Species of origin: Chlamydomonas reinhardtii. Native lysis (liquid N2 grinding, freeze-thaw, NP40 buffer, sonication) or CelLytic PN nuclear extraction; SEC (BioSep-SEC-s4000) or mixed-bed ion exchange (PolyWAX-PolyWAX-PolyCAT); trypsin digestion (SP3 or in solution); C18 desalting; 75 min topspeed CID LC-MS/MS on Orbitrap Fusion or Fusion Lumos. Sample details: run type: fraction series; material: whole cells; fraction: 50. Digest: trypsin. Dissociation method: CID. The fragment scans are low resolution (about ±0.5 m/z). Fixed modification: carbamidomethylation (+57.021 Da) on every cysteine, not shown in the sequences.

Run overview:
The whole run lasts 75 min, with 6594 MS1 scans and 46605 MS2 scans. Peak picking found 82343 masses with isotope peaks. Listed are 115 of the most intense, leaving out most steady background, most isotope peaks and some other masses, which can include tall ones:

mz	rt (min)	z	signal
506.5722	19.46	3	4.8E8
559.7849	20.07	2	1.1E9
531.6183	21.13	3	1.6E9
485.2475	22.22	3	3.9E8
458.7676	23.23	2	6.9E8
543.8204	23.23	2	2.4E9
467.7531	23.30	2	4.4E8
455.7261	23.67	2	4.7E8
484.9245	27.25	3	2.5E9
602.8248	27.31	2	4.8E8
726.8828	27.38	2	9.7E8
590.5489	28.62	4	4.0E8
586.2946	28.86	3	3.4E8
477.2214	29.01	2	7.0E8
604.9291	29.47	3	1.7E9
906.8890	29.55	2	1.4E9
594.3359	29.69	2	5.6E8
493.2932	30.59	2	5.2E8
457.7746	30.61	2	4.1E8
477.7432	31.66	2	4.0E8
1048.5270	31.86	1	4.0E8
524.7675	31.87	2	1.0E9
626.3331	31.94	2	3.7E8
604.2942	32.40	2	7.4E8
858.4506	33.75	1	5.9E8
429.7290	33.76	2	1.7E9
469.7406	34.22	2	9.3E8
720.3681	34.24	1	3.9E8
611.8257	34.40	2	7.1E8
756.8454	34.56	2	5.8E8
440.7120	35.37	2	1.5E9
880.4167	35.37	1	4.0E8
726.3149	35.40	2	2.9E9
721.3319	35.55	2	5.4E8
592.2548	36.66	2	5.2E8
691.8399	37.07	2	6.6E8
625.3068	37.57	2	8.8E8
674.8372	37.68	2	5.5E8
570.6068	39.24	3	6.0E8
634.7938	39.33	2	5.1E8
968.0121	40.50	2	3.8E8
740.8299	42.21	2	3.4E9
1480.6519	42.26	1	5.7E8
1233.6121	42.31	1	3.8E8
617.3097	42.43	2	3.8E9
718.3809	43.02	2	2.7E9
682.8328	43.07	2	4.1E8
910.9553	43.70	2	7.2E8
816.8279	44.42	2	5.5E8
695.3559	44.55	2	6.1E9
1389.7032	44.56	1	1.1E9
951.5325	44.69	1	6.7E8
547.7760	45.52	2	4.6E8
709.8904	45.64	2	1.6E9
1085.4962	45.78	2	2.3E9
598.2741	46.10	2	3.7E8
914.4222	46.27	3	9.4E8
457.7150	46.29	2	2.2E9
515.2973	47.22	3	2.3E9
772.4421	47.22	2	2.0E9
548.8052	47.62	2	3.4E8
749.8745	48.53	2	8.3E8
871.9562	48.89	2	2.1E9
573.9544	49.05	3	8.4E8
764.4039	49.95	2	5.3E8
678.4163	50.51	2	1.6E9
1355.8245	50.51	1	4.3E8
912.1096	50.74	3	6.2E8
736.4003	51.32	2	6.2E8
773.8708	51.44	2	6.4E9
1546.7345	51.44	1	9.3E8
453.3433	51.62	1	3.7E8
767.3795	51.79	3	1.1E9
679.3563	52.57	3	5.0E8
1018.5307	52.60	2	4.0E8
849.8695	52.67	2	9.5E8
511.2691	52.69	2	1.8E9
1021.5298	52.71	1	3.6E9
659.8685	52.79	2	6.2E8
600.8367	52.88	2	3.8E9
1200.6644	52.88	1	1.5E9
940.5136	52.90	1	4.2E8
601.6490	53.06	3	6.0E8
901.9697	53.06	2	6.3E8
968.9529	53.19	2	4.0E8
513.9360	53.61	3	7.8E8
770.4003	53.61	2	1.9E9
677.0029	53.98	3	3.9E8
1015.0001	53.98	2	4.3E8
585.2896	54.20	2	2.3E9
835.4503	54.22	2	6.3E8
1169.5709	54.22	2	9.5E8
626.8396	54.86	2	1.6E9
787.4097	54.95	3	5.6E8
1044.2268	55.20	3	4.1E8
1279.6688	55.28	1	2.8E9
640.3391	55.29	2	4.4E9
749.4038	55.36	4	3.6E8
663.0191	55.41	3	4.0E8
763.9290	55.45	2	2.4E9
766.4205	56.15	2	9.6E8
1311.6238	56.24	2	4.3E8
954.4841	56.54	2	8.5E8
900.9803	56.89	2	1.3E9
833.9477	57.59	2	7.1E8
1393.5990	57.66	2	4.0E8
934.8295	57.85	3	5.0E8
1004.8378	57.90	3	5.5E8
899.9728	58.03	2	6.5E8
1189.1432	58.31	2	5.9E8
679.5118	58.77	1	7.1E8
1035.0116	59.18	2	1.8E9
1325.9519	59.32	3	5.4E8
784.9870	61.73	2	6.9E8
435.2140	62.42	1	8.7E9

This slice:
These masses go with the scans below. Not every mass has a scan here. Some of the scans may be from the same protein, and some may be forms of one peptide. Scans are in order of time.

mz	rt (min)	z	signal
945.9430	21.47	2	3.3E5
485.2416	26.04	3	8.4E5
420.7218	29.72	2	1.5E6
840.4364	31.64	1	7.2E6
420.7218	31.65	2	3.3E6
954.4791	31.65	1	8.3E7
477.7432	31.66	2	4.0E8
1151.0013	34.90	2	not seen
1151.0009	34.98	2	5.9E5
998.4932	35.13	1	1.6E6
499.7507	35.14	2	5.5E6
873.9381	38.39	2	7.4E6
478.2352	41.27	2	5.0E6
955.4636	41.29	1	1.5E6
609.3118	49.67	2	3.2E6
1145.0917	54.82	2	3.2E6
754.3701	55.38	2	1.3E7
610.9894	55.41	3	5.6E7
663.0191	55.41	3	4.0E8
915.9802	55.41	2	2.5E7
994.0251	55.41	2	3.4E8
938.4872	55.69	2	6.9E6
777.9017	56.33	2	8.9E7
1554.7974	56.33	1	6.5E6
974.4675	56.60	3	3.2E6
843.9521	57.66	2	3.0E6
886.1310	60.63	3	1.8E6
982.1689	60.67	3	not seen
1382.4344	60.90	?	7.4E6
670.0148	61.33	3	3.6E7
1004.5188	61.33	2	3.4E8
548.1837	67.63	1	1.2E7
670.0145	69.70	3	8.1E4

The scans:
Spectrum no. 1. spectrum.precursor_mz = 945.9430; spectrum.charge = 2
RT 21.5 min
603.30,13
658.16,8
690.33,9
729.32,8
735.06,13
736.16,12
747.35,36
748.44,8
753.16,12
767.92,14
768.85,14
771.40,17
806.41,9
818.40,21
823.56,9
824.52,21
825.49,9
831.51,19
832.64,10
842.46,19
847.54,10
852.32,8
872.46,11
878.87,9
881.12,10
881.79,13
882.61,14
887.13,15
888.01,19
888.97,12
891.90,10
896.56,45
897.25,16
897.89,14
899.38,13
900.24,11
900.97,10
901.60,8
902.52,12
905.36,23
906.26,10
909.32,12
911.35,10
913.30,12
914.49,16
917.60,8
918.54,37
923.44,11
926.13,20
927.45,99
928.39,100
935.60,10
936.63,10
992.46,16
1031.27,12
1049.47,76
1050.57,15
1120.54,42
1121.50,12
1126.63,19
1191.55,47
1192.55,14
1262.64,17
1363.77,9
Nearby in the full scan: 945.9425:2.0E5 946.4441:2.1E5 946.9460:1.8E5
Leading candidate: IIDDATAAAGSSAGSGGGGGGGGK
Confidence: secure
Source protein: Uncharacterized protein (CHLRE_07g349400v5, A0A2K3DL85)
Peaks accounted for:
y15	1049.47
y17	1191.55
y16	1120.54
y11	747.35
y13	905.36
y12	818.40
b9-H2O	824.52
b13-H2O	1126.63
b9	842.46
b8	771.40
y18	1262.64
y14	992.46
y15 isotope	1050.57
y17 isotope	1192.55
y9	603.30
b10	899.38
y16 isotope	1121.50
y13 isotope	906.26
y19	1363.77
y10	690.33
b9-H2O isotope	825.49
y11-H2O	729.32
y11 isotope	748.44

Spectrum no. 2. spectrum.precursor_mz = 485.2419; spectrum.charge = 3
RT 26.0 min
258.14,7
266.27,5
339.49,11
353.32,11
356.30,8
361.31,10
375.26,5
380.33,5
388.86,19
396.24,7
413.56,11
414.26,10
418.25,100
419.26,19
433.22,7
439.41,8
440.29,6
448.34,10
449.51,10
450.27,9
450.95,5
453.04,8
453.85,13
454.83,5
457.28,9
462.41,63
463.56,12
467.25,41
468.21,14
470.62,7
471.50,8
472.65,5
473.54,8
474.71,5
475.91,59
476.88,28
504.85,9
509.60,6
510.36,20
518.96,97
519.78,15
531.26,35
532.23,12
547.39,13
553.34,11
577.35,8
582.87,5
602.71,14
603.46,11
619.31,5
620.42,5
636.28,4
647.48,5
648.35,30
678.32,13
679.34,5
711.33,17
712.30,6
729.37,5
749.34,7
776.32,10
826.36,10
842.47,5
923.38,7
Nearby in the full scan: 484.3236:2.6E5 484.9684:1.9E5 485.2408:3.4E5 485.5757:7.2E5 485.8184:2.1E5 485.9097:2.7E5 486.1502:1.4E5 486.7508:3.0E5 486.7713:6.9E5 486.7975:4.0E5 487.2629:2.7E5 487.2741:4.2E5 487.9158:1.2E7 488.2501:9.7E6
Leading candidate: M(ox)KETAQAFLGADR
Confidence: probable
Source protein: a variant or close relative of Heat shock 70 kDa protein (HSP70, P25840)
Peaks accounted for:
y4	418.25
b9++	518.96
b8++	462.41
y5	531.26
y4 isotope	419.26
b7++	388.86
b10++	547.39
y6	678.32
y5 isotope	532.23
b6++	353.32
b7	776.32
y3	361.31
y8++	439.41
b5	577.35
b2-H2O	258.14
b8	923.38
y7	749.34
y6 isotope	679.34
y5++	266.27
y7++	375.26
b11++	582.87

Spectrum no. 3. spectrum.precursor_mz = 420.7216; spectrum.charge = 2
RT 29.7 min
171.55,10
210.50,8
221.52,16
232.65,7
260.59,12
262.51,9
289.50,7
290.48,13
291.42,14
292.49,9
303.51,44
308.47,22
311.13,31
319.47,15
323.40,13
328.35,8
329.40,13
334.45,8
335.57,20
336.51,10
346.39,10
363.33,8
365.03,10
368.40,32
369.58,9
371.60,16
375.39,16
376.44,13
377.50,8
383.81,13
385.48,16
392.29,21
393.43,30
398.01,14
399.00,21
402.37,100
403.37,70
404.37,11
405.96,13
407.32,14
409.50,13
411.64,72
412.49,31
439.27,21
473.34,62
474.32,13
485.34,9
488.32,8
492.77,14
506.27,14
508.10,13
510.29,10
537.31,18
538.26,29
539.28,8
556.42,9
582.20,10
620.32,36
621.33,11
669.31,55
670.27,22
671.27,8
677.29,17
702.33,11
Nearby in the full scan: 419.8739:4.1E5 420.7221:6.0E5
Leading candidate: YGFAVAGR
Confidence: secure
Source protein: superoxide dismutase (MSD3, A8J3M8)
Peaks accounted for:
y4	402.37
parent-H2O++	411.64
y5	473.34
y3	303.51
y6	620.32
b3	368.40
y6++	311.13
b5	538.26
b4	439.27
y7	677.29
y5 isotope	474.32
y6 isotope	621.33
b3 isotope	369.58
b5 isotope	539.28

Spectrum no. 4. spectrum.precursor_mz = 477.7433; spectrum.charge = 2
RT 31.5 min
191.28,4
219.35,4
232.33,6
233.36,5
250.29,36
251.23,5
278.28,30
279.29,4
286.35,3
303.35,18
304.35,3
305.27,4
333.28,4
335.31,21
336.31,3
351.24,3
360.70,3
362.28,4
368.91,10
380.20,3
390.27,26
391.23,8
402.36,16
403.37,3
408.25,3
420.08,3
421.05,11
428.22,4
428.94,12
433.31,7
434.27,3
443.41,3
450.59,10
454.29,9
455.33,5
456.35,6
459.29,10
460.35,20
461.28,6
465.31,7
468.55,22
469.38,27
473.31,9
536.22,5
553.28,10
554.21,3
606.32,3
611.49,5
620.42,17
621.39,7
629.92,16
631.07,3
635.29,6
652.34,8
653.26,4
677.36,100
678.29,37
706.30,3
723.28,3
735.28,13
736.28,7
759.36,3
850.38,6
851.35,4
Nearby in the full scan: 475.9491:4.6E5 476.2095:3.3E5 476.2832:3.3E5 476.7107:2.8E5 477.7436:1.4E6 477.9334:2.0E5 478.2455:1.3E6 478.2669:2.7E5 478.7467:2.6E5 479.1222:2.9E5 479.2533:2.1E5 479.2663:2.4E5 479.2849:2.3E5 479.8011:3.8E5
Against scan 3, the neutral mass is about 114.04 Da heavier. Shared peaks include that scan's y3, y4, y5, y6 and y7. Shifted by that mass: scan 3's b4 to 553.28 (b5 here), b5 to 652.34 (b6 here).
Leading candidate: NYGFAVAGR
Confidence: secure
Source protein: superoxide dismutase (MSD3, A8J3M8)
Peaks accounted for:
y7	677.36
y7 isotope	678.29
a2	250.29
b2	278.28
b3	335.31
y3	303.35
y6	620.42
y4	402.36
y8++	421.05
b5	553.28
y5	473.31
a4	454.29
b6	652.34
y6 isotope	621.39
b4-NH3	465.31
b6-NH3	635.29
y2	232.33
y5-NH3	456.35
b5-NH3	536.22
b6 isotope	653.26
b5 isotope	554.21
y4 isotope	403.37
b7-NH3	706.30

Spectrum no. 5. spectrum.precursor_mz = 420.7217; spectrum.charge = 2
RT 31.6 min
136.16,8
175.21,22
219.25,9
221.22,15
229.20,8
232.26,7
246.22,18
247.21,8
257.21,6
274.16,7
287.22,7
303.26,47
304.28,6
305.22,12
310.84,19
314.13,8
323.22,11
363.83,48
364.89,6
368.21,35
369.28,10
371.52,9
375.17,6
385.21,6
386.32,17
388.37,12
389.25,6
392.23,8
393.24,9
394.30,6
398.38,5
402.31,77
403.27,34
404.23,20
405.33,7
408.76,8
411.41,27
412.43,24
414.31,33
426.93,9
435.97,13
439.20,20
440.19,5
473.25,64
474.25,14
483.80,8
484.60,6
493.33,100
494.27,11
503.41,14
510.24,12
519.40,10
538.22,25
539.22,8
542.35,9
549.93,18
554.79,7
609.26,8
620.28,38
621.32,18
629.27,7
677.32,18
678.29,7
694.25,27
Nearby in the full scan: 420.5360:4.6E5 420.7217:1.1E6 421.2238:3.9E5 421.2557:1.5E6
Same precursor as scan 3, but 2 min later. Recurring here: scan 3's b4, b5, y3, y4, y5, y6, y6++ and y7.
Leading candidate: YGFAVAGR
Confidence: secure
Source protein: superoxide dismutase (MSD3, A8J3M8)
Peaks accounted for:
y4	402.31
y5	473.25
y3	303.26
y6	620.28
b3	368.21
b5	538.22
y1	175.21
b4	439.20
y6++	310.84
y6 isotope	621.32
y7	677.32
b2	221.22
y5 isotope	474.25
b3 isotope	369.28
b6	609.26
b5 isotope	539.22
y2	232.26
y7 isotope	678.29
y4-NH3	385.21
b4 isotope	440.19

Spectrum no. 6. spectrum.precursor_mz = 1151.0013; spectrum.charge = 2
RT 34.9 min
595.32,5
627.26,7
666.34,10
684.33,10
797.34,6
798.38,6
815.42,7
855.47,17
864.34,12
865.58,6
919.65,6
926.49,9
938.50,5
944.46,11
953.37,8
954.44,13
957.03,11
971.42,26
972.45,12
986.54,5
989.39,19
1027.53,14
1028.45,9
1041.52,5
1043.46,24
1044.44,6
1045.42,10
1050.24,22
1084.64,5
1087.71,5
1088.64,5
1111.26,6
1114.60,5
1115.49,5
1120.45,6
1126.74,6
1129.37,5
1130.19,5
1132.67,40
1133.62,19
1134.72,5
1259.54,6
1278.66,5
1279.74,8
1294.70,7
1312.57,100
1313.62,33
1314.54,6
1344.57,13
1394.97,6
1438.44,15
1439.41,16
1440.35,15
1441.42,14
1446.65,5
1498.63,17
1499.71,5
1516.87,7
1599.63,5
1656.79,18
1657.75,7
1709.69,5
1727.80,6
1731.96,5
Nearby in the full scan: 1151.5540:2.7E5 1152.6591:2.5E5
Leading candidate: TTWGQAGTGEPGDGMGGGGGGPGPSR
Confidence: secure
Source protein: G10 protein (CHLRE_10g442400v5, A0A2K3DAL7)
Peaks accounted for:
y16	1312.57
y16 isotope	1313.62
b10-H2O	971.42
y13	1043.46
y24++	1050.24
b10	989.39
y20	1656.79
y18	1498.63
y11	855.47
y21++	864.34
y23++	957.03
y8 or b7-H2O	684.33
y8-H2O	666.34
y16-H2O	1294.70
y13 isotope	1044.44
y21	1727.80
y10	798.38
b15	1446.65
y18 isotope	1499.71
y12	986.54
y21-H2O	1709.69

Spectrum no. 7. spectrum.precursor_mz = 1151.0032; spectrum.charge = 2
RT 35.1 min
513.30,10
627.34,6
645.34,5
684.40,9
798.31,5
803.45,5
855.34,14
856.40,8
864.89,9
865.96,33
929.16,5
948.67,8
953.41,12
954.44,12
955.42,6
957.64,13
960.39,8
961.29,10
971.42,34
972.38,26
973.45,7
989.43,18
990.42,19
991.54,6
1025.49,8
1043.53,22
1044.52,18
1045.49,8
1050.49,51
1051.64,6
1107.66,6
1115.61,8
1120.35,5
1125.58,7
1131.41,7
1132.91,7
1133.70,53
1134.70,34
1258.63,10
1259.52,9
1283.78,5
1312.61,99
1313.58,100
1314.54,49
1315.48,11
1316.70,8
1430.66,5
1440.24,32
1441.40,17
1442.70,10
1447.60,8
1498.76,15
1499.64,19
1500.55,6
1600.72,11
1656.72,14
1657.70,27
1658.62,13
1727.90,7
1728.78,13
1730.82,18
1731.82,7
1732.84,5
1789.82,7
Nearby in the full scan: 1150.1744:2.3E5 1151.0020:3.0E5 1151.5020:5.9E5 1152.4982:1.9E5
The same precursor as scan 6 and at about the same time. Recurring here: scan 6's b10, y10, y11, y13, y16, y18, y20 and y21.
Leading candidate: TTWGQAGTGEPGDGMGGGGGGPGPSR
Confidence: secure
Source protein: G10 protein (CHLRE_10g442400v5, A0A2K3DAL7)
Peaks accounted for:
y16 isotope	1313.58
y16	1312.61
b10-H2O	971.42
b19-NH3	1657.70
y13	1043.53
b10	989.43
y13 isotope	1044.52
y18	1498.76
y11	855.34
y20	1656.72
b19-NH3 isotope	1658.62
b18-NH3	1600.72
y5	513.30
b13	1258.63
y8	684.40
b13 isotope	1259.52
y13-H2O	1025.49
a12	1115.61
y11 isotope	856.40
y21	1727.90
b12-H2O	1125.58
y10	798.31
b6	645.34
b8	803.45

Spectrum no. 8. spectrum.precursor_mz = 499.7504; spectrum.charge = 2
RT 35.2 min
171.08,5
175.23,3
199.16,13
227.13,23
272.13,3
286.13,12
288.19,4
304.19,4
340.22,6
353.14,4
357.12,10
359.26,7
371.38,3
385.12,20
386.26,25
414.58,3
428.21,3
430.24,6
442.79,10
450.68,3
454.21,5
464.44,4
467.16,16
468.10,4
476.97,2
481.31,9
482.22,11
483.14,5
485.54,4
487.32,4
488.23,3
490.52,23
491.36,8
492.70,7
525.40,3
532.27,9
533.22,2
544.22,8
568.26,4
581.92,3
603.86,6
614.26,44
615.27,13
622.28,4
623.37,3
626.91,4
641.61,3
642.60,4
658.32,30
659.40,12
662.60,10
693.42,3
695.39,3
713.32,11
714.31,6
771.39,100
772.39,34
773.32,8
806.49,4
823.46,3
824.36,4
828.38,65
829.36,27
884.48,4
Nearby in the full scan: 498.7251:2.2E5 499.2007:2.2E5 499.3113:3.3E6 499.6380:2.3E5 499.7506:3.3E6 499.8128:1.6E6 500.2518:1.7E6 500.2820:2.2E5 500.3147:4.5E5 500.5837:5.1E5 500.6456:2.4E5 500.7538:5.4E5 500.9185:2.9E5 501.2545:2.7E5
Leading candidate: AVDVFYER
Confidence: secure
Source protein: Putative truncated hemoglobin (THB1, A8JAR4)
Peaks accounted for:
y6	828.38
y4	614.26
y6 isotope	829.36
parent-H2O++	490.52
b4	385.12
y3	467.16
y4 isotope	615.27
b3	286.13
y5	713.32
y5++ or a4	357.12
b5	532.27
y5 isotope	714.31
b2	171.08
y3 isotope	468.10
b7	824.36
y2	304.19
y1	175.23
b5 isotope	533.22

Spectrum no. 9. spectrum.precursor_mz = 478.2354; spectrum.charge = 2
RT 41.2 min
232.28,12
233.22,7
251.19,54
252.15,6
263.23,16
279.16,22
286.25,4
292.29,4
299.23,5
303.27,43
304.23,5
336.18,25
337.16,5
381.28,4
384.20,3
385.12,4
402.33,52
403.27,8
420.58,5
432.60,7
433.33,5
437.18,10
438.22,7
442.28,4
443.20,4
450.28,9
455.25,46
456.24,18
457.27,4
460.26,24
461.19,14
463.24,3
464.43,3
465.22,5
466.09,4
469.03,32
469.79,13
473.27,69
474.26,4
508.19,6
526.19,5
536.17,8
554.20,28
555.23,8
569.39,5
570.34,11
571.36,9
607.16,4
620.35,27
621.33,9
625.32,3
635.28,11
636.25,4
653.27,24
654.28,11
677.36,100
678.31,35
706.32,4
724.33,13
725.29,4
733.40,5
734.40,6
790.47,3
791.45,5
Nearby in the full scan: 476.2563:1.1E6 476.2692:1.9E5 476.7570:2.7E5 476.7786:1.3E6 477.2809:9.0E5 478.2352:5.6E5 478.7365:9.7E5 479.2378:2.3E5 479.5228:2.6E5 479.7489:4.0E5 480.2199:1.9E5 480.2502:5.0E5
Against scan 4, this peptide measures about 0.98 Da heavier. Recurring here: that scan's y2, y3, y4, y5, y6 and y7.
Leading candidate: N(deam)YGFAVAGR
Confidence: secure
Source protein: superoxide dismutase (MSD3, A8J3M8)
Peaks accounted for:
y7	677.36
y5	473.27
a2	251.19
y4	402.33
y3	303.27
y7 isotope	678.31
parent-H2O++	469.03
b5	554.20
y6	620.35
b3	336.18
b6	653.27
b2	279.16
b7	724.33
y2	232.28
b6-H2O	635.28
b6 isotope	654.28
y6 isotope	621.33
b5-H2O	536.17
b5 isotope	555.23
y4 isotope	403.27
b4-H2O	465.22
a5	526.19
y3-NH3	286.25
b7 isotope	725.29
y5 isotope	474.26
b7-H2O	706.32
y4-H2O	384.20
a6	625.32

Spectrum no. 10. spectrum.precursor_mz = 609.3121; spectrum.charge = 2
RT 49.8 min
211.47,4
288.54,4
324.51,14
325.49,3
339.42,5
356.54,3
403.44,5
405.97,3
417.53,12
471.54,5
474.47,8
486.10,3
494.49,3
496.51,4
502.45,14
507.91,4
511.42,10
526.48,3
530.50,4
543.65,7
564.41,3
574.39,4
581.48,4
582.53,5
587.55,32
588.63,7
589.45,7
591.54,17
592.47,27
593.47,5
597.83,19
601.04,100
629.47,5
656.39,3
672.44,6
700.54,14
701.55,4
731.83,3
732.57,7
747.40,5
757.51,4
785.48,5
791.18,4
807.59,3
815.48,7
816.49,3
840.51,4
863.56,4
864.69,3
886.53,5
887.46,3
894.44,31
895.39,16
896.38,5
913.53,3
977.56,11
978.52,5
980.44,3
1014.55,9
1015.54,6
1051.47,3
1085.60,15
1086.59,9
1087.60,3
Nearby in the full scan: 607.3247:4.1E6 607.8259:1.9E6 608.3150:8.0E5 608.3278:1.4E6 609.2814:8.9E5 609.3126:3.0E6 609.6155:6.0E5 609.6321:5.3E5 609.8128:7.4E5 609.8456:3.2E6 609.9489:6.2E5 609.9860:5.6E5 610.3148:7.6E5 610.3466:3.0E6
Leading candidate: PLIFGTGEAGAAN
Confidence: secure
Source protein: Putative truncated hemoglobin (THB1, A8JAR4)
Peaks accounted for:
y10	894.44
y10 isotope	895.39
b12	1085.60
b12 isotope	1086.59
b11	1014.55
y7	589.45
b8	815.48
b11 isotope	1015.54
b9	886.53
y9	747.40
b6	629.47
b8 isotope	816.49
b9 isotope	887.46

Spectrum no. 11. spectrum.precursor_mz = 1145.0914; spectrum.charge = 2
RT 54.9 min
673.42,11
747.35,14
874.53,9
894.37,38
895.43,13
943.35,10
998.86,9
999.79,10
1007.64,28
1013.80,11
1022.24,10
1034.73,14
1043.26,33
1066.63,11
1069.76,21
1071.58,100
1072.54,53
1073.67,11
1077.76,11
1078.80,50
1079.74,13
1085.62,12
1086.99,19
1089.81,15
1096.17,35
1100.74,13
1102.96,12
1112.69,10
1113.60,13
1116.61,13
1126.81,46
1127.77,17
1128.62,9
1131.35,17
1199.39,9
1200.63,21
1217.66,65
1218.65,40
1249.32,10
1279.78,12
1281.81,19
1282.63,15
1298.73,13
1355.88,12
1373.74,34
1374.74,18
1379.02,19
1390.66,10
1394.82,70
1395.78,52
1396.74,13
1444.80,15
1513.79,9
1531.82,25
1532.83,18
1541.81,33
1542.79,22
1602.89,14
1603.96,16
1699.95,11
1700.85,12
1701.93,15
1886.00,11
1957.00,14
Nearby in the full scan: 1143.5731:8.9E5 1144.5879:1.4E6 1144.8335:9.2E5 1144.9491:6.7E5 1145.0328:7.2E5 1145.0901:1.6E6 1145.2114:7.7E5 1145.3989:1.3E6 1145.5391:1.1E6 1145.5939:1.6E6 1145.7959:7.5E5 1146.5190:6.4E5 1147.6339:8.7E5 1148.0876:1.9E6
Leading candidate: AEAMAIVASARPLIFGTGEAGAAN selected as M+1
Confidence: secure
Source protein: Putative truncated hemoglobin (THB1, A8JAR4)
Peaks accounted for:
b11	1071.58
b14	1394.82
y13	1217.66
b11 isotope	1072.54
b14 isotope	1395.78
b23++	1078.80
y13 isotope	1218.65
y10	894.37
y14	1373.74
b22++	1043.26
b15	1541.81
y11 or b21++	1007.64
y16	1531.82
b15 isotope	1542.79
y13-NH3	1200.63
b13	1281.81
y14 isotope	1374.74
y16 isotope	1532.83
y17 isotope	1603.96
b13 isotope	1282.63
y18	1701.93
y15	1444.80
y9	747.35
y17	1602.89
b20	1957.00
y10 isotope	895.43
b17 isotope	1700.85
y20 or b19	1886.00
b17	1699.95
y16-H2O	1513.79

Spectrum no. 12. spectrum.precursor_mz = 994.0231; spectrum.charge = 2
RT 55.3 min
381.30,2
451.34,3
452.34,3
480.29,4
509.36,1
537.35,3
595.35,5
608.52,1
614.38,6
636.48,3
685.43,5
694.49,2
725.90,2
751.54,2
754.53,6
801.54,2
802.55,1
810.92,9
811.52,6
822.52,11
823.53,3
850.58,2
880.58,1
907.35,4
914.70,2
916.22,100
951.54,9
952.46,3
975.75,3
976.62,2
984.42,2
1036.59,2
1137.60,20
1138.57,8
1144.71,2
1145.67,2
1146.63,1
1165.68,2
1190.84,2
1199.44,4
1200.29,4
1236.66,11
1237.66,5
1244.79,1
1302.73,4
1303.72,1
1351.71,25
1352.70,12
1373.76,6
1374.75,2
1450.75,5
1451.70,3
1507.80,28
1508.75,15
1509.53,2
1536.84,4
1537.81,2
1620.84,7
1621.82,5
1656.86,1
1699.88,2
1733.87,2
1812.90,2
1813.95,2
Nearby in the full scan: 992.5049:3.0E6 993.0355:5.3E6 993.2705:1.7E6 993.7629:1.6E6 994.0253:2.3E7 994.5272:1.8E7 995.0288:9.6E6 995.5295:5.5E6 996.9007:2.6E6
Leading candidate: GVPILGVDVWEHAYYLR
Confidence: secure
Source protein: superoxide dismutase (MSD3, A8J3M8)
Peaks accounted for:
y15++	916.22
y12	1507.80
y10	1351.71
y8	1137.60
y12 isotope	1508.75
y10 isotope	1352.70
y9	1236.66
y6	822.52
y7	951.54
y13++	810.92
y8 isotope	1138.57
y13	1620.84
y12++	754.53
y4	614.38
b13	1373.76
y9 isotope	1237.66
y11	1450.75
y5	685.43
y13 isotope	1621.82
b14	1536.84
b12	1302.73
b5	480.29
y11 isotope	1451.70
y6 isotope	823.53
y7 isotope	952.46
b7	636.48
b6	537.35
a5	452.34
y3	451.34
b9	850.58
b11	1165.68
b13 isotope	1374.75
b8	751.54
b14 isotope	1537.81
b10	1036.59
b15	1699.88
b12 isotope	1303.72

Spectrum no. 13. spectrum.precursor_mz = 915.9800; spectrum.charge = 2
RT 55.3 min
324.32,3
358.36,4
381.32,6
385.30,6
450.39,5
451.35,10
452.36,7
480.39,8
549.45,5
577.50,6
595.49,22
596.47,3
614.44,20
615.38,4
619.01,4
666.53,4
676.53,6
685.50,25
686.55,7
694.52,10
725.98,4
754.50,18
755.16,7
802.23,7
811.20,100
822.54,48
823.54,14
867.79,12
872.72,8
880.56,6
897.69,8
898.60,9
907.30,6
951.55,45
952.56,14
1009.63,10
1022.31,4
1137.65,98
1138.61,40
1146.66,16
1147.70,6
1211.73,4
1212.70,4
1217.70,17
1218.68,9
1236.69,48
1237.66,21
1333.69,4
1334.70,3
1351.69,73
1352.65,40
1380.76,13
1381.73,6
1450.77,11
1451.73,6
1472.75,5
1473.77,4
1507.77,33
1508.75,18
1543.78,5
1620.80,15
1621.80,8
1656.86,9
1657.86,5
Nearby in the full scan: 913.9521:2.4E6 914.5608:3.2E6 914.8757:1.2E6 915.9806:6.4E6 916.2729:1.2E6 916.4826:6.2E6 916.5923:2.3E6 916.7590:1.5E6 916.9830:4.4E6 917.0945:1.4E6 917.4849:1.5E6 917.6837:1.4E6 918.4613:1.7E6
Relative to scan 12, the neutral mass is about 156.09 Da lighter. The two peak together, so the shorter may have broken off the longer in the ion source. The peaks in common include that scan's y8, y9, y10, y11, y12, y12++, y13 and y13++. Shifted by that mass: scan 12's b5 to 324.32 (b3 here), b6 to 381.32 (b4 here), b7 to 480.39 (b5 here), b8 to 595.49 (b6 here), b9 to 694.52 (b7 here).
Leading candidate: PILGVDVWEHAYYLR
Confidence: secure
Source protein: superoxide dismutase (MSD3, A8J3M8)
Peaks accounted for:
y13++	811.20
y8	1137.65
y10	1351.69
y6	822.54
y9	1236.69
y7	951.55
y10 isotope	1352.65
y8 isotope	1138.61
y12	1507.77
y5	685.50
b6	595.49
y9 isotope	1237.66
y4	614.44
y12 isotope	1508.75
y12++	754.50
b11	1217.70
b10	1146.66
y13	1620.80
y6 isotope	823.54
y7 isotope	952.56
b12	1380.76
y14++	867.79
y11	1450.77
b9	1009.63
b7	694.52
y3	451.35
b14	1656.86
b5	480.39
y13 isotope	1621.80
y5 isotope	686.55
b8	880.56
b10 isotope	1147.70
b12 isotope	1381.73
b6-H2O	577.50
y11 isotope	1451.73
b4	381.32
b14 isotope	1657.86
b13	1543.78
a7	666.53
y4 isotope	615.38
y9++	619.01
y10-H2O	1333.69
y11++	725.98
b3	324.32

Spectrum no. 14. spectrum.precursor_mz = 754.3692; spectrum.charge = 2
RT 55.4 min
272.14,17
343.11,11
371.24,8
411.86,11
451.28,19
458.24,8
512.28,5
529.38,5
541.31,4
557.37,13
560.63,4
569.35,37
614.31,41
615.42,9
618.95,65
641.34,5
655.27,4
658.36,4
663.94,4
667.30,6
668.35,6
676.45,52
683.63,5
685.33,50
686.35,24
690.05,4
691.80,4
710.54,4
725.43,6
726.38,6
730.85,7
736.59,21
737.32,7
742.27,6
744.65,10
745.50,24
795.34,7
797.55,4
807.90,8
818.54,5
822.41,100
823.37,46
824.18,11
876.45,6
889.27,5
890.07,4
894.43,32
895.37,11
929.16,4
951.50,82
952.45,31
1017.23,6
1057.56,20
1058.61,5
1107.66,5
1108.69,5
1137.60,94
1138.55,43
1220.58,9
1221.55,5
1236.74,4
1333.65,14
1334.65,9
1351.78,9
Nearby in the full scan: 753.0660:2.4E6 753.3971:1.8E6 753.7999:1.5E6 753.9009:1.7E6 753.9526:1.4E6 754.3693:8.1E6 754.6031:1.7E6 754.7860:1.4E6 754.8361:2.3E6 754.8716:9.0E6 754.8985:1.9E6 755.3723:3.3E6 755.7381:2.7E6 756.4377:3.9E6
Compared with scan 13, this peptide measures about 323.22 Da lighter. The two peak together, so the shorter may have broken off the longer in the ion source. Recurring here: that scan's y4, y5, y6, y7, y8, y9, y9++ and y10. Shifted by that mass: that scan's b6 to 272.14 (b3 here), b7 to 371.24 (b4 here), b8 to 557.37 (b5 here), b9 to 686.35 (b6 here), b11 to 894.43 (b8 here).
Leading candidate: GVDVWEHAYYLR
Confidence: secure
Source protein: superoxide dismutase (MSD3, A8J3M8)
Peaks accounted for:
y6	822.41
y8	1137.60
y7	951.50
y9++	618.95
y10++	676.45
y5	685.33
y8 isotope	1138.55
y4	614.31
y8++	569.35
b8	894.43
y7 isotope	952.45
parent-H2O++	745.50
b6	686.35
b9	1057.56
y3	451.28
b3	272.14
b11	1333.65
b5	557.37
b8 isotope	895.37
y6++	411.86
y4 isotope	615.42
y10	1351.78
b10	1220.58
b4	371.24
a7	795.34
b8-H2O	876.45
b9 isotope	1058.61
b10 isotope	1221.55
y9	1236.74

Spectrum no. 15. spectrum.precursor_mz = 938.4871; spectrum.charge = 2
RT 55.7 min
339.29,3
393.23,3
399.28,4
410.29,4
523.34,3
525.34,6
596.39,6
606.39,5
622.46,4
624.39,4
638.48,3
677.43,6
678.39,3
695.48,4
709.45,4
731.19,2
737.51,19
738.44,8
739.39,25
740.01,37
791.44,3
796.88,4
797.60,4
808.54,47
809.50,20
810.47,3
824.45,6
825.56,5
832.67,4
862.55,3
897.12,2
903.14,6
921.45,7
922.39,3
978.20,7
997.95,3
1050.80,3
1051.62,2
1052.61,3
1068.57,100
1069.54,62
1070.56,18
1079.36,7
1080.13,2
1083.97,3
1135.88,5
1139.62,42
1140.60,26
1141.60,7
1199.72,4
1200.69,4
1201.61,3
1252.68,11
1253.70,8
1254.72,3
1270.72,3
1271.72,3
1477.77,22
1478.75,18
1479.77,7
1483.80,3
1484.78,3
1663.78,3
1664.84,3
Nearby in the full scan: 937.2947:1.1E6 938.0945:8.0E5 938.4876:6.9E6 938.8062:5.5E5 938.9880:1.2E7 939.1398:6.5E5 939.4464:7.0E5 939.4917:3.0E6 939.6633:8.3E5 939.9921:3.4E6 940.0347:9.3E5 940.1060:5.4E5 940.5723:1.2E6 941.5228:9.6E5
Leading candidate: IVADPQLAPFFANVDMK
Confidence: secure
Source protein: Putative truncated hemoglobin (THB1, A8JAR4)
Peaks accounted for:
y9	1068.57
y9 isotope	1069.54
b8	808.54
y10	1139.62
y10 isotope	1140.60
y13++	739.39
y13	1477.77
b8 isotope	809.50
b7	737.51
y13 isotope	1478.75
y11	1252.68
b7 isotope	738.44
a6	596.39
y6	677.43
y7	824.45
b6	624.39
b4	399.28
b11	1199.72
a7	709.45
b8-NH3	791.44
b10	1052.61
b14	1483.80
y15	1663.78
b14 isotope	1484.78
b12	1270.72
y15 isotope	1664.84
b12 isotope	1271.72
y6 isotope	678.39
y3	393.23

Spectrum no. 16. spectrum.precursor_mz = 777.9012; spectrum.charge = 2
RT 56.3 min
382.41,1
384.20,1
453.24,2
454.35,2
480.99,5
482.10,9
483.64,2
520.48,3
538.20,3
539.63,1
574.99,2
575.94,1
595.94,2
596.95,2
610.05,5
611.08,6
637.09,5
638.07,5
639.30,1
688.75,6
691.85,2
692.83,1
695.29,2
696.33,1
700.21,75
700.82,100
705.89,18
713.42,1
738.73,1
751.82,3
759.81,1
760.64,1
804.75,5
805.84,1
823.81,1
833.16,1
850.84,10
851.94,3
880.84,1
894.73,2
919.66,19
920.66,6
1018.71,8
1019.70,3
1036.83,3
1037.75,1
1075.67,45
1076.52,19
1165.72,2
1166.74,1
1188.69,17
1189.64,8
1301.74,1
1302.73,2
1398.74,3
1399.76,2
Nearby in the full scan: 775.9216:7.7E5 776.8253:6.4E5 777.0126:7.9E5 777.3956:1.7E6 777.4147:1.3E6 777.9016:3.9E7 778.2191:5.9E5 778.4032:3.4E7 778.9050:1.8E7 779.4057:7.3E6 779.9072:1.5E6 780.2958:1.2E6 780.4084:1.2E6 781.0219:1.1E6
Against scan 12, this peptide measures about 432.24 Da lighter. The peaks in common include that scan's b8, b9, b10 and b11. Shifted by that mass: that scan's y9 to 804.75 (y6 here), y10 to 919.66 (y7 here), y11 to 1018.71 (y8 here), y12 to 1075.67 (y9 here), y13 to 1188.69 (y10 here).
Leading candidate: GVPILGVDVWEHAY
Confidence: secure
Source protein: superoxide dismutase (MSD3, A8J3M8)
Peaks accounted for:
y12++	700.21
y9	1075.67
y7	919.66
y9 isotope	1076.52
y10	1188.69
b9	850.84
y8	1018.71
y10 isotope	1189.64
y7 isotope	920.66
y6	804.75
y12	1398.74
y8 isotope	1019.70
b10	1036.83
b9 isotope	851.94
b8	751.82
b11	1165.72
y12 isotope	1399.76
b10 isotope	1037.75
b11 isotope	1166.74
y6 isotope	805.84

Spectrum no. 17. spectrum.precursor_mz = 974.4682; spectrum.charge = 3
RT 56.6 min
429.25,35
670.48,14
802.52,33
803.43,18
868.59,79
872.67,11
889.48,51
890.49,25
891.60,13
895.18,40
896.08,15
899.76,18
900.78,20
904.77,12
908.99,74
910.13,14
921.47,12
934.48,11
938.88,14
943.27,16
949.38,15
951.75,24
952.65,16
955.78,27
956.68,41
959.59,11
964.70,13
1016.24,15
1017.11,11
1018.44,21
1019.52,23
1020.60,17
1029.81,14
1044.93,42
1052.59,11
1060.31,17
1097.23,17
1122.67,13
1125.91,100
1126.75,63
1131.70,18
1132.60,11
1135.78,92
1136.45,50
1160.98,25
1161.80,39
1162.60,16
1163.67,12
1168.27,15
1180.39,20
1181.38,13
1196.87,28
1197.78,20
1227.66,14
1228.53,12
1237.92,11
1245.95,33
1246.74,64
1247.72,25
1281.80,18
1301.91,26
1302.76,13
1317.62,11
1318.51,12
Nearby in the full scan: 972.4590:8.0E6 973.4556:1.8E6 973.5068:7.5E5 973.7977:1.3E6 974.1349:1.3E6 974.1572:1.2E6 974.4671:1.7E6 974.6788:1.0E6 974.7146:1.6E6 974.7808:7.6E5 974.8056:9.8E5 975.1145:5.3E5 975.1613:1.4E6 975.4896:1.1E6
Leading candidate: SMLQACGGDVNLATEQLLESPFEPANK selected as M+2
Confidence: probable
Source protein: GBF-interacting protein 1 N-terminal domain-containing protein (CHLRE_09g397549v5, A0A2K3DEQ6)
Peaks accounted for:
y8	889.48
b17++	895.18
y4	429.25
y7	802.52
b23++	1245.95
y8 isotope	890.49
b18++	951.75
b10	1019.52
y9	1018.44
y10	1131.70
y7 isotope	803.43
b10 isotope	1020.60
b19++	1016.24
y11-NH3	1227.66
y11-NH3 isotope	1228.53
b13	1317.62
y10 isotope	1132.60

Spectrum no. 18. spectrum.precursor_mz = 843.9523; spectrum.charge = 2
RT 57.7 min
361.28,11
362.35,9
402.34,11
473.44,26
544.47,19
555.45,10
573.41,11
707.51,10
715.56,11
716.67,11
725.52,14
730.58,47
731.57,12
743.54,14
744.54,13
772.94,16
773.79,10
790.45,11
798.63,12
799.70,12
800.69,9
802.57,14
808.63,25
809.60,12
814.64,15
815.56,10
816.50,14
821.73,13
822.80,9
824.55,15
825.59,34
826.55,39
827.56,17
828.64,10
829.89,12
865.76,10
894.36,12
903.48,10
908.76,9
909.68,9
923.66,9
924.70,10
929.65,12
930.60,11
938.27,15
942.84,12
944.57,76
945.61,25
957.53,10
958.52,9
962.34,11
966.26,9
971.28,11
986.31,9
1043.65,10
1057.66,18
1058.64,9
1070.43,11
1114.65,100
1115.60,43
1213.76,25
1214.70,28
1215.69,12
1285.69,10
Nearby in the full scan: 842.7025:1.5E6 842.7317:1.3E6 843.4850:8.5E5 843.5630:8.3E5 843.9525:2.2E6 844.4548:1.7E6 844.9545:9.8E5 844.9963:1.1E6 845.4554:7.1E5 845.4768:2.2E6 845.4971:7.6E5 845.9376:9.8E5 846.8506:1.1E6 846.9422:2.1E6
Leading candidate: LSSWVGLVDWAAVQR
Confidence: secure
Source protein: superoxide dismutase (MSD3, A8J3M8)
Peaks accounted for:
y10	1114.65
y8	944.57
y6	730.58
y10 isotope	1115.60
b11	1214.70
y4	473.44
y11	1213.76
y8 isotope	945.61
y5	544.47
y9	1057.66
b8-H2O	824.55
b7-H2O	725.52
b7	743.54
b11 isotope	1215.69
y6 isotope	731.57
y3	402.34
b5	573.41
b5-H2O	555.45
b9	957.53
b12	1285.69
y9 isotope	1058.64

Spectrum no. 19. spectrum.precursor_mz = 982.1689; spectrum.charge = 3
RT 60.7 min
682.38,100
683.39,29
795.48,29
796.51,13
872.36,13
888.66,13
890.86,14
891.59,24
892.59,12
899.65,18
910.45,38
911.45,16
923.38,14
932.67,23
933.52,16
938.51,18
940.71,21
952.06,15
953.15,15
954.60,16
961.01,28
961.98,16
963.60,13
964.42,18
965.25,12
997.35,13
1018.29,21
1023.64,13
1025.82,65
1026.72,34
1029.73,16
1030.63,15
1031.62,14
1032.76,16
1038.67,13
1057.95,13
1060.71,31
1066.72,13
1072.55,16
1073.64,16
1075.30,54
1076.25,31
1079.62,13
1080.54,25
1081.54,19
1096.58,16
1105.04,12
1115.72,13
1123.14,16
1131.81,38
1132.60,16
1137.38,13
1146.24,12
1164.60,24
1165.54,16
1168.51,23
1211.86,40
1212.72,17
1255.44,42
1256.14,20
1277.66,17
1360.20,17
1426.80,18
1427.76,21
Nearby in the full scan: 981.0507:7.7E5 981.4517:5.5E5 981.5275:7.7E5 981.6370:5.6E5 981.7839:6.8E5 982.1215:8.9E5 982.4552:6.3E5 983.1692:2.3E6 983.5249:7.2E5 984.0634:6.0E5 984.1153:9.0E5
Leading candidate: ASYLSSWVGLVDWAAVQRNYGFAVAGR selected as M+1
Confidence: probable
Source protein: superoxide dismutase (MSD3, A8J3M8)
Peaks accounted for:
y19++	1025.82
y20++	1075.30
y23++	1255.44
y22++	1211.86
y17++	940.71
y9	954.60
y16++	890.86
y18++	997.35

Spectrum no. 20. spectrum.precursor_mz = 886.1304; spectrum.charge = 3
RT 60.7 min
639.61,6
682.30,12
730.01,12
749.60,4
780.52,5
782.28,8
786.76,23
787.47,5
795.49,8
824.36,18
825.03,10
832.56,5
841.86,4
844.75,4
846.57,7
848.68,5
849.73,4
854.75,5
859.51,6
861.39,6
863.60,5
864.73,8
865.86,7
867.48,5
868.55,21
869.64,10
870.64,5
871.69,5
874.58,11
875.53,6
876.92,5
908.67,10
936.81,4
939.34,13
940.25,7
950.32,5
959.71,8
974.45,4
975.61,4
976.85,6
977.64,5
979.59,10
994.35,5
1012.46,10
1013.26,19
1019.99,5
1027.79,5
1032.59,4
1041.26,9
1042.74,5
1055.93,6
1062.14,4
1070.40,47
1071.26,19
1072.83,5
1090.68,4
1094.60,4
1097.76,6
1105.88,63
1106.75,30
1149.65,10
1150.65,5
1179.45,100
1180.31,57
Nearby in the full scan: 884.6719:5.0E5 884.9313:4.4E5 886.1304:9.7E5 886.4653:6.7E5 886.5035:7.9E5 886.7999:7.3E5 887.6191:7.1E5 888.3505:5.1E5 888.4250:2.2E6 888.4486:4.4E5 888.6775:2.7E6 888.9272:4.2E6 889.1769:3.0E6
Leading candidate: DAIFADFNSLSVVFQKPAAAFIER
Confidence: probable
Source protein: Beta-adaptin appendage C-terminal subdomain domain-containing protein (CHLRE_05g234665v5, A0A2K3DSP0)
Peaks accounted for:
y21++	1179.45
y20++	1105.88
y19++	1070.40
y21+++	786.76
y22+++	824.36
y17++	939.34
y8	874.58
y18++	1012.46
y8 isotope	875.53
b10	1094.60

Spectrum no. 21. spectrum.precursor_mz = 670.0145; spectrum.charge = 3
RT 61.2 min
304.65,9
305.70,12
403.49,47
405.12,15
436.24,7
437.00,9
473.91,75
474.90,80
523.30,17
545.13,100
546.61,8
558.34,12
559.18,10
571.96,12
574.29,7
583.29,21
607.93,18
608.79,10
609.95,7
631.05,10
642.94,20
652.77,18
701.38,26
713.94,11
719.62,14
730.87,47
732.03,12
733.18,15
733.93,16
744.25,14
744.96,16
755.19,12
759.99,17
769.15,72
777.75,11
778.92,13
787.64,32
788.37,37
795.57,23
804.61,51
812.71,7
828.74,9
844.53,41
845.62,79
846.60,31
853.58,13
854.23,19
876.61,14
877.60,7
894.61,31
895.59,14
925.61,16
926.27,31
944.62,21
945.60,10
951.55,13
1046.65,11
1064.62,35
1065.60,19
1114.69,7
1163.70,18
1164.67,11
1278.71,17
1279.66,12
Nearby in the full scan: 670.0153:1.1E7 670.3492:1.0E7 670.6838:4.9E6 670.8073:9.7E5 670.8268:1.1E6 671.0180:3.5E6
Against scan 18, the neutral mass is about 321.13 Da heavier. Shared peaks include that scan's y8 and y10. Shifted by that mass: scan 18's b5 to 894.61 (b8 here), b7 to 1064.62 (b10 here), b9 to 1278.71 (b12 here).
Leading candidate: ASYLSSWVGLVDWAAVQR
Confidence: secure
Source protein: superoxide dismutase (MSD3, A8J3M8)
Peaks accounted for:
y7	845.62
b10	1064.62
y14++	787.64
b8	894.61
y7 isotope	846.60
b7	795.57
y8	944.62
b10 isotope	1065.60
b11	1163.70
b12	1278.71
y16++	925.61
b13++	733.18
b8-H2O	876.61
y13++	744.25
b8 isotope	895.59
b9	951.55
b16++	853.58
b12 isotope	1279.66
b11 isotope	1164.67
b10-H2O	1046.65
b12-H2O++	631.05
y8 isotope	945.60
b8-H2O isotope	877.60
y10	1114.69

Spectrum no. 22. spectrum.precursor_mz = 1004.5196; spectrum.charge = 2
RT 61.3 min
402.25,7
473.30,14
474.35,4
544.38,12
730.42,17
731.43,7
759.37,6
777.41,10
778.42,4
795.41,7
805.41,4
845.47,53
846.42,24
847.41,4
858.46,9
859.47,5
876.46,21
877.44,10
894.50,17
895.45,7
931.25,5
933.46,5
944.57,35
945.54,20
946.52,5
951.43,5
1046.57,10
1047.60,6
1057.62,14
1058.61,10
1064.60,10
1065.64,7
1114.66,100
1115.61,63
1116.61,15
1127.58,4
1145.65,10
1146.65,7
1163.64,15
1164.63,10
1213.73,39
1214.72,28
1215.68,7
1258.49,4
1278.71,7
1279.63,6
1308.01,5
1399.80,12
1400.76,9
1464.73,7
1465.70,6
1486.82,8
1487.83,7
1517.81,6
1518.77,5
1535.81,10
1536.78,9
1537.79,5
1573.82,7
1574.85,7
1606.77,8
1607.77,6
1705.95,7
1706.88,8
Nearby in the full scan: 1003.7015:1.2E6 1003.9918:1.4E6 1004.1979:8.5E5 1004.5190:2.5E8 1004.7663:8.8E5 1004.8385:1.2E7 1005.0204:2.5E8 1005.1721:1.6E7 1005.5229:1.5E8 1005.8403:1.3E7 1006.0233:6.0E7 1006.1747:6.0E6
The same neutral mass as scan 21, at another charge and at about the same time. The peaks in common include scan 21's b8, b9, b10, b11, b12, y7, y8 and y10.
Leading candidate: ASYLSSWVGLVDWAAVQR
Confidence: secure
Source protein: superoxide dismutase (MSD3, A8J3M8)
Peaks accounted for:
y10	1114.66
y10 isotope	1115.61
y7	845.47
y11	1213.73
y8	944.57
y11 isotope	1214.72
y7 isotope	846.42
b8-H2O	876.46
y8 isotope	945.54
b8	894.50
y6	730.42
b11	1163.64
y4	473.30
y9	1057.62
y5	544.38
y12	1399.80
b7-H2O	777.41
y9 isotope	1058.61
b10-H2O	1046.57
b14	1535.81
b11-H2O	1145.65
b11 isotope	1164.63
b8-H2O isotope	877.44
b10	1064.60
y12 isotope	1400.76
b14 isotope	1536.78
b16 isotope	1706.88
y13	1486.82
b15	1606.77
b8 isotope	895.45
y6 isotope	731.43
b16	1705.95
b7	795.41
b12	1278.71
y14 isotope	1574.85
y13 isotope	1487.83
b10 isotope	1065.64
y14	1573.82
y3	402.25
b13	1464.73
b15 isotope	1607.77
b14-H2O	1517.81
b12 isotope	1279.63
b13 isotope	1465.70
b9	951.43
b9-H2O	933.46
b14-H2O isotope	1518.77
y4 isotope	474.35
b7-H2O isotope	778.42

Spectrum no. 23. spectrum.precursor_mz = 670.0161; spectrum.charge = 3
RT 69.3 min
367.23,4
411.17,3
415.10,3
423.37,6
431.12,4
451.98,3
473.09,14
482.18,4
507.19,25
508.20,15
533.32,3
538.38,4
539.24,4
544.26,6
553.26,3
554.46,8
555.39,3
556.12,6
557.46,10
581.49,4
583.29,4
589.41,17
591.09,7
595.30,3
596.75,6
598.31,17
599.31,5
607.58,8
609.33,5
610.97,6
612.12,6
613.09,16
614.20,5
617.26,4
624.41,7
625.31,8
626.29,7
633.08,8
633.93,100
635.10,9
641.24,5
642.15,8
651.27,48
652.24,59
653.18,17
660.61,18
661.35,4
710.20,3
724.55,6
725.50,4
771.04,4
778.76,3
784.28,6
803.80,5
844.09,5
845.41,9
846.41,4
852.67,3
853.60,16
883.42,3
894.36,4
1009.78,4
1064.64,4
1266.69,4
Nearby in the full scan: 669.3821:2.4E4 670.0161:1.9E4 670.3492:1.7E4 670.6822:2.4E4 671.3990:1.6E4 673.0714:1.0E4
Same neutral mass as scan 22, at another charge, but 8 min later. Recurring here: scan 22's b8, b10, y5 and y7.
Leading candidate: ASYLSSWVGLVDWAAVQR
Confidence: probable
Source protein: superoxide dismutase (MSD3, A8J3M8)
Peaks accounted for:
y11-H2O++	598.31
b16++	853.60
y4 or y8++	473.09
y7	845.41
y11++	607.58
y5	544.26
b6	609.33
y15++	844.09
b10	1064.64
y7 isotope	846.41
b8	894.36

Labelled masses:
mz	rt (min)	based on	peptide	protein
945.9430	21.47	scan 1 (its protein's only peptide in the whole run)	IIDDATAAAGSSAGSGGGGGGGGK	Uncharacterized protein (A0A2K3DL85) (rests on one peptide)
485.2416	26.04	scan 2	M(ox)KETAQAFLGADR	a variant or close relative of HSP70
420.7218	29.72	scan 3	YGFAVAGR	MSD3
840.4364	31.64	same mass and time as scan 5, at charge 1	YGFAVAGR	MSD3
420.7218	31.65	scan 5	YGFAVAGR	MSD3
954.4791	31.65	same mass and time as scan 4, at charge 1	NYGFAVAGR	MSD3
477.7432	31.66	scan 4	NYGFAVAGR	MSD3
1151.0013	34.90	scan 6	TTWGQAGTGEPGDGMGGGGGGPGPSR	G10 protein (A0A2K3DAL7)
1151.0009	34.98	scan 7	TTWGQAGTGEPGDGMGGGGGGPGPSR	G10 protein (A0A2K3DAL7)
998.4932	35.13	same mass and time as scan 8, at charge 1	AVDVFYER	THB1
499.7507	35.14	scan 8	AVDVFYER	THB1
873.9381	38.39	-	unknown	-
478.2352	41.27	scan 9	N(deam)YGFAVAGR	MSD3
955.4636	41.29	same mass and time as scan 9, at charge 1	N(deam)YGFAVAGR	MSD3
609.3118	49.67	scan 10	PLIFGTGEAGAAN	THB1
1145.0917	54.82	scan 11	AEAMAIVASARPLIFGTGEAGAAN selected as M+1	THB1
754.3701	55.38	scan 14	GVDVWEHAYYLR	MSD3
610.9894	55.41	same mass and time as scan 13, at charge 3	PILGVDVWEHAYYLR	MSD3
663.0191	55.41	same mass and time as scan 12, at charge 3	GVPILGVDVWEHAYYLR	MSD3
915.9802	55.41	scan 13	PILGVDVWEHAYYLR	MSD3
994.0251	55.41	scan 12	GVPILGVDVWEHAYYLR	MSD3
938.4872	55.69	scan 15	IVADPQLAPFFANVDMK	THB1
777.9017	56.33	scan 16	GVPILGVDVWEHAY	MSD3
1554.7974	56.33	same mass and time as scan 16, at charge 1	GVPILGVDVWEHAY	MSD3
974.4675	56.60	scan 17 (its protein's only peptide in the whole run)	SMLQACGGDVNLATEQLLESPFEPANK selected as M+2	GBF-interacting protein 1 N-terminal domain-containing protein (A0A2K3DEQ6) (rests on one peptide)
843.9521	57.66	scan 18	LSSWVGLVDWAAVQR	MSD3
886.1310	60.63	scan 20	DAIFADFNSLSVVFQKPAAAFIER	Beta-adaptin appendage C-terminal subdomain domain-containing protein (A0A2K3DSP0)
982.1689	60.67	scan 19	ASYLSSWVGLVDWAAVQRNYGFAVAGR selected as M+1	MSD3
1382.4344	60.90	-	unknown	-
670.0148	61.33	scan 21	ASYLSSWVGLVDWAAVQR	MSD3
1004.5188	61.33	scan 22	ASYLSSWVGLVDWAAVQR	MSD3
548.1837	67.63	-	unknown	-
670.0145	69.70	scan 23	ASYLSSWVGLVDWAAVQR	MSD3

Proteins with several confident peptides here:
- Scans 3, 4, 5, 9, 12, 13, 14, 16, 18, 19, 21, 22 and 23: 9 peptides of superoxide dismutase (MSD3, A8J3M8). These scans cover residues 233-249 and 255-281 of its 287 residues.
- Scans 8, 10, 11 and 15: 4 peptides of Putative truncated hemoglobin (THB1, A8JAR4). These scans cover residues 24-48 and 113-136 of its 136 residues.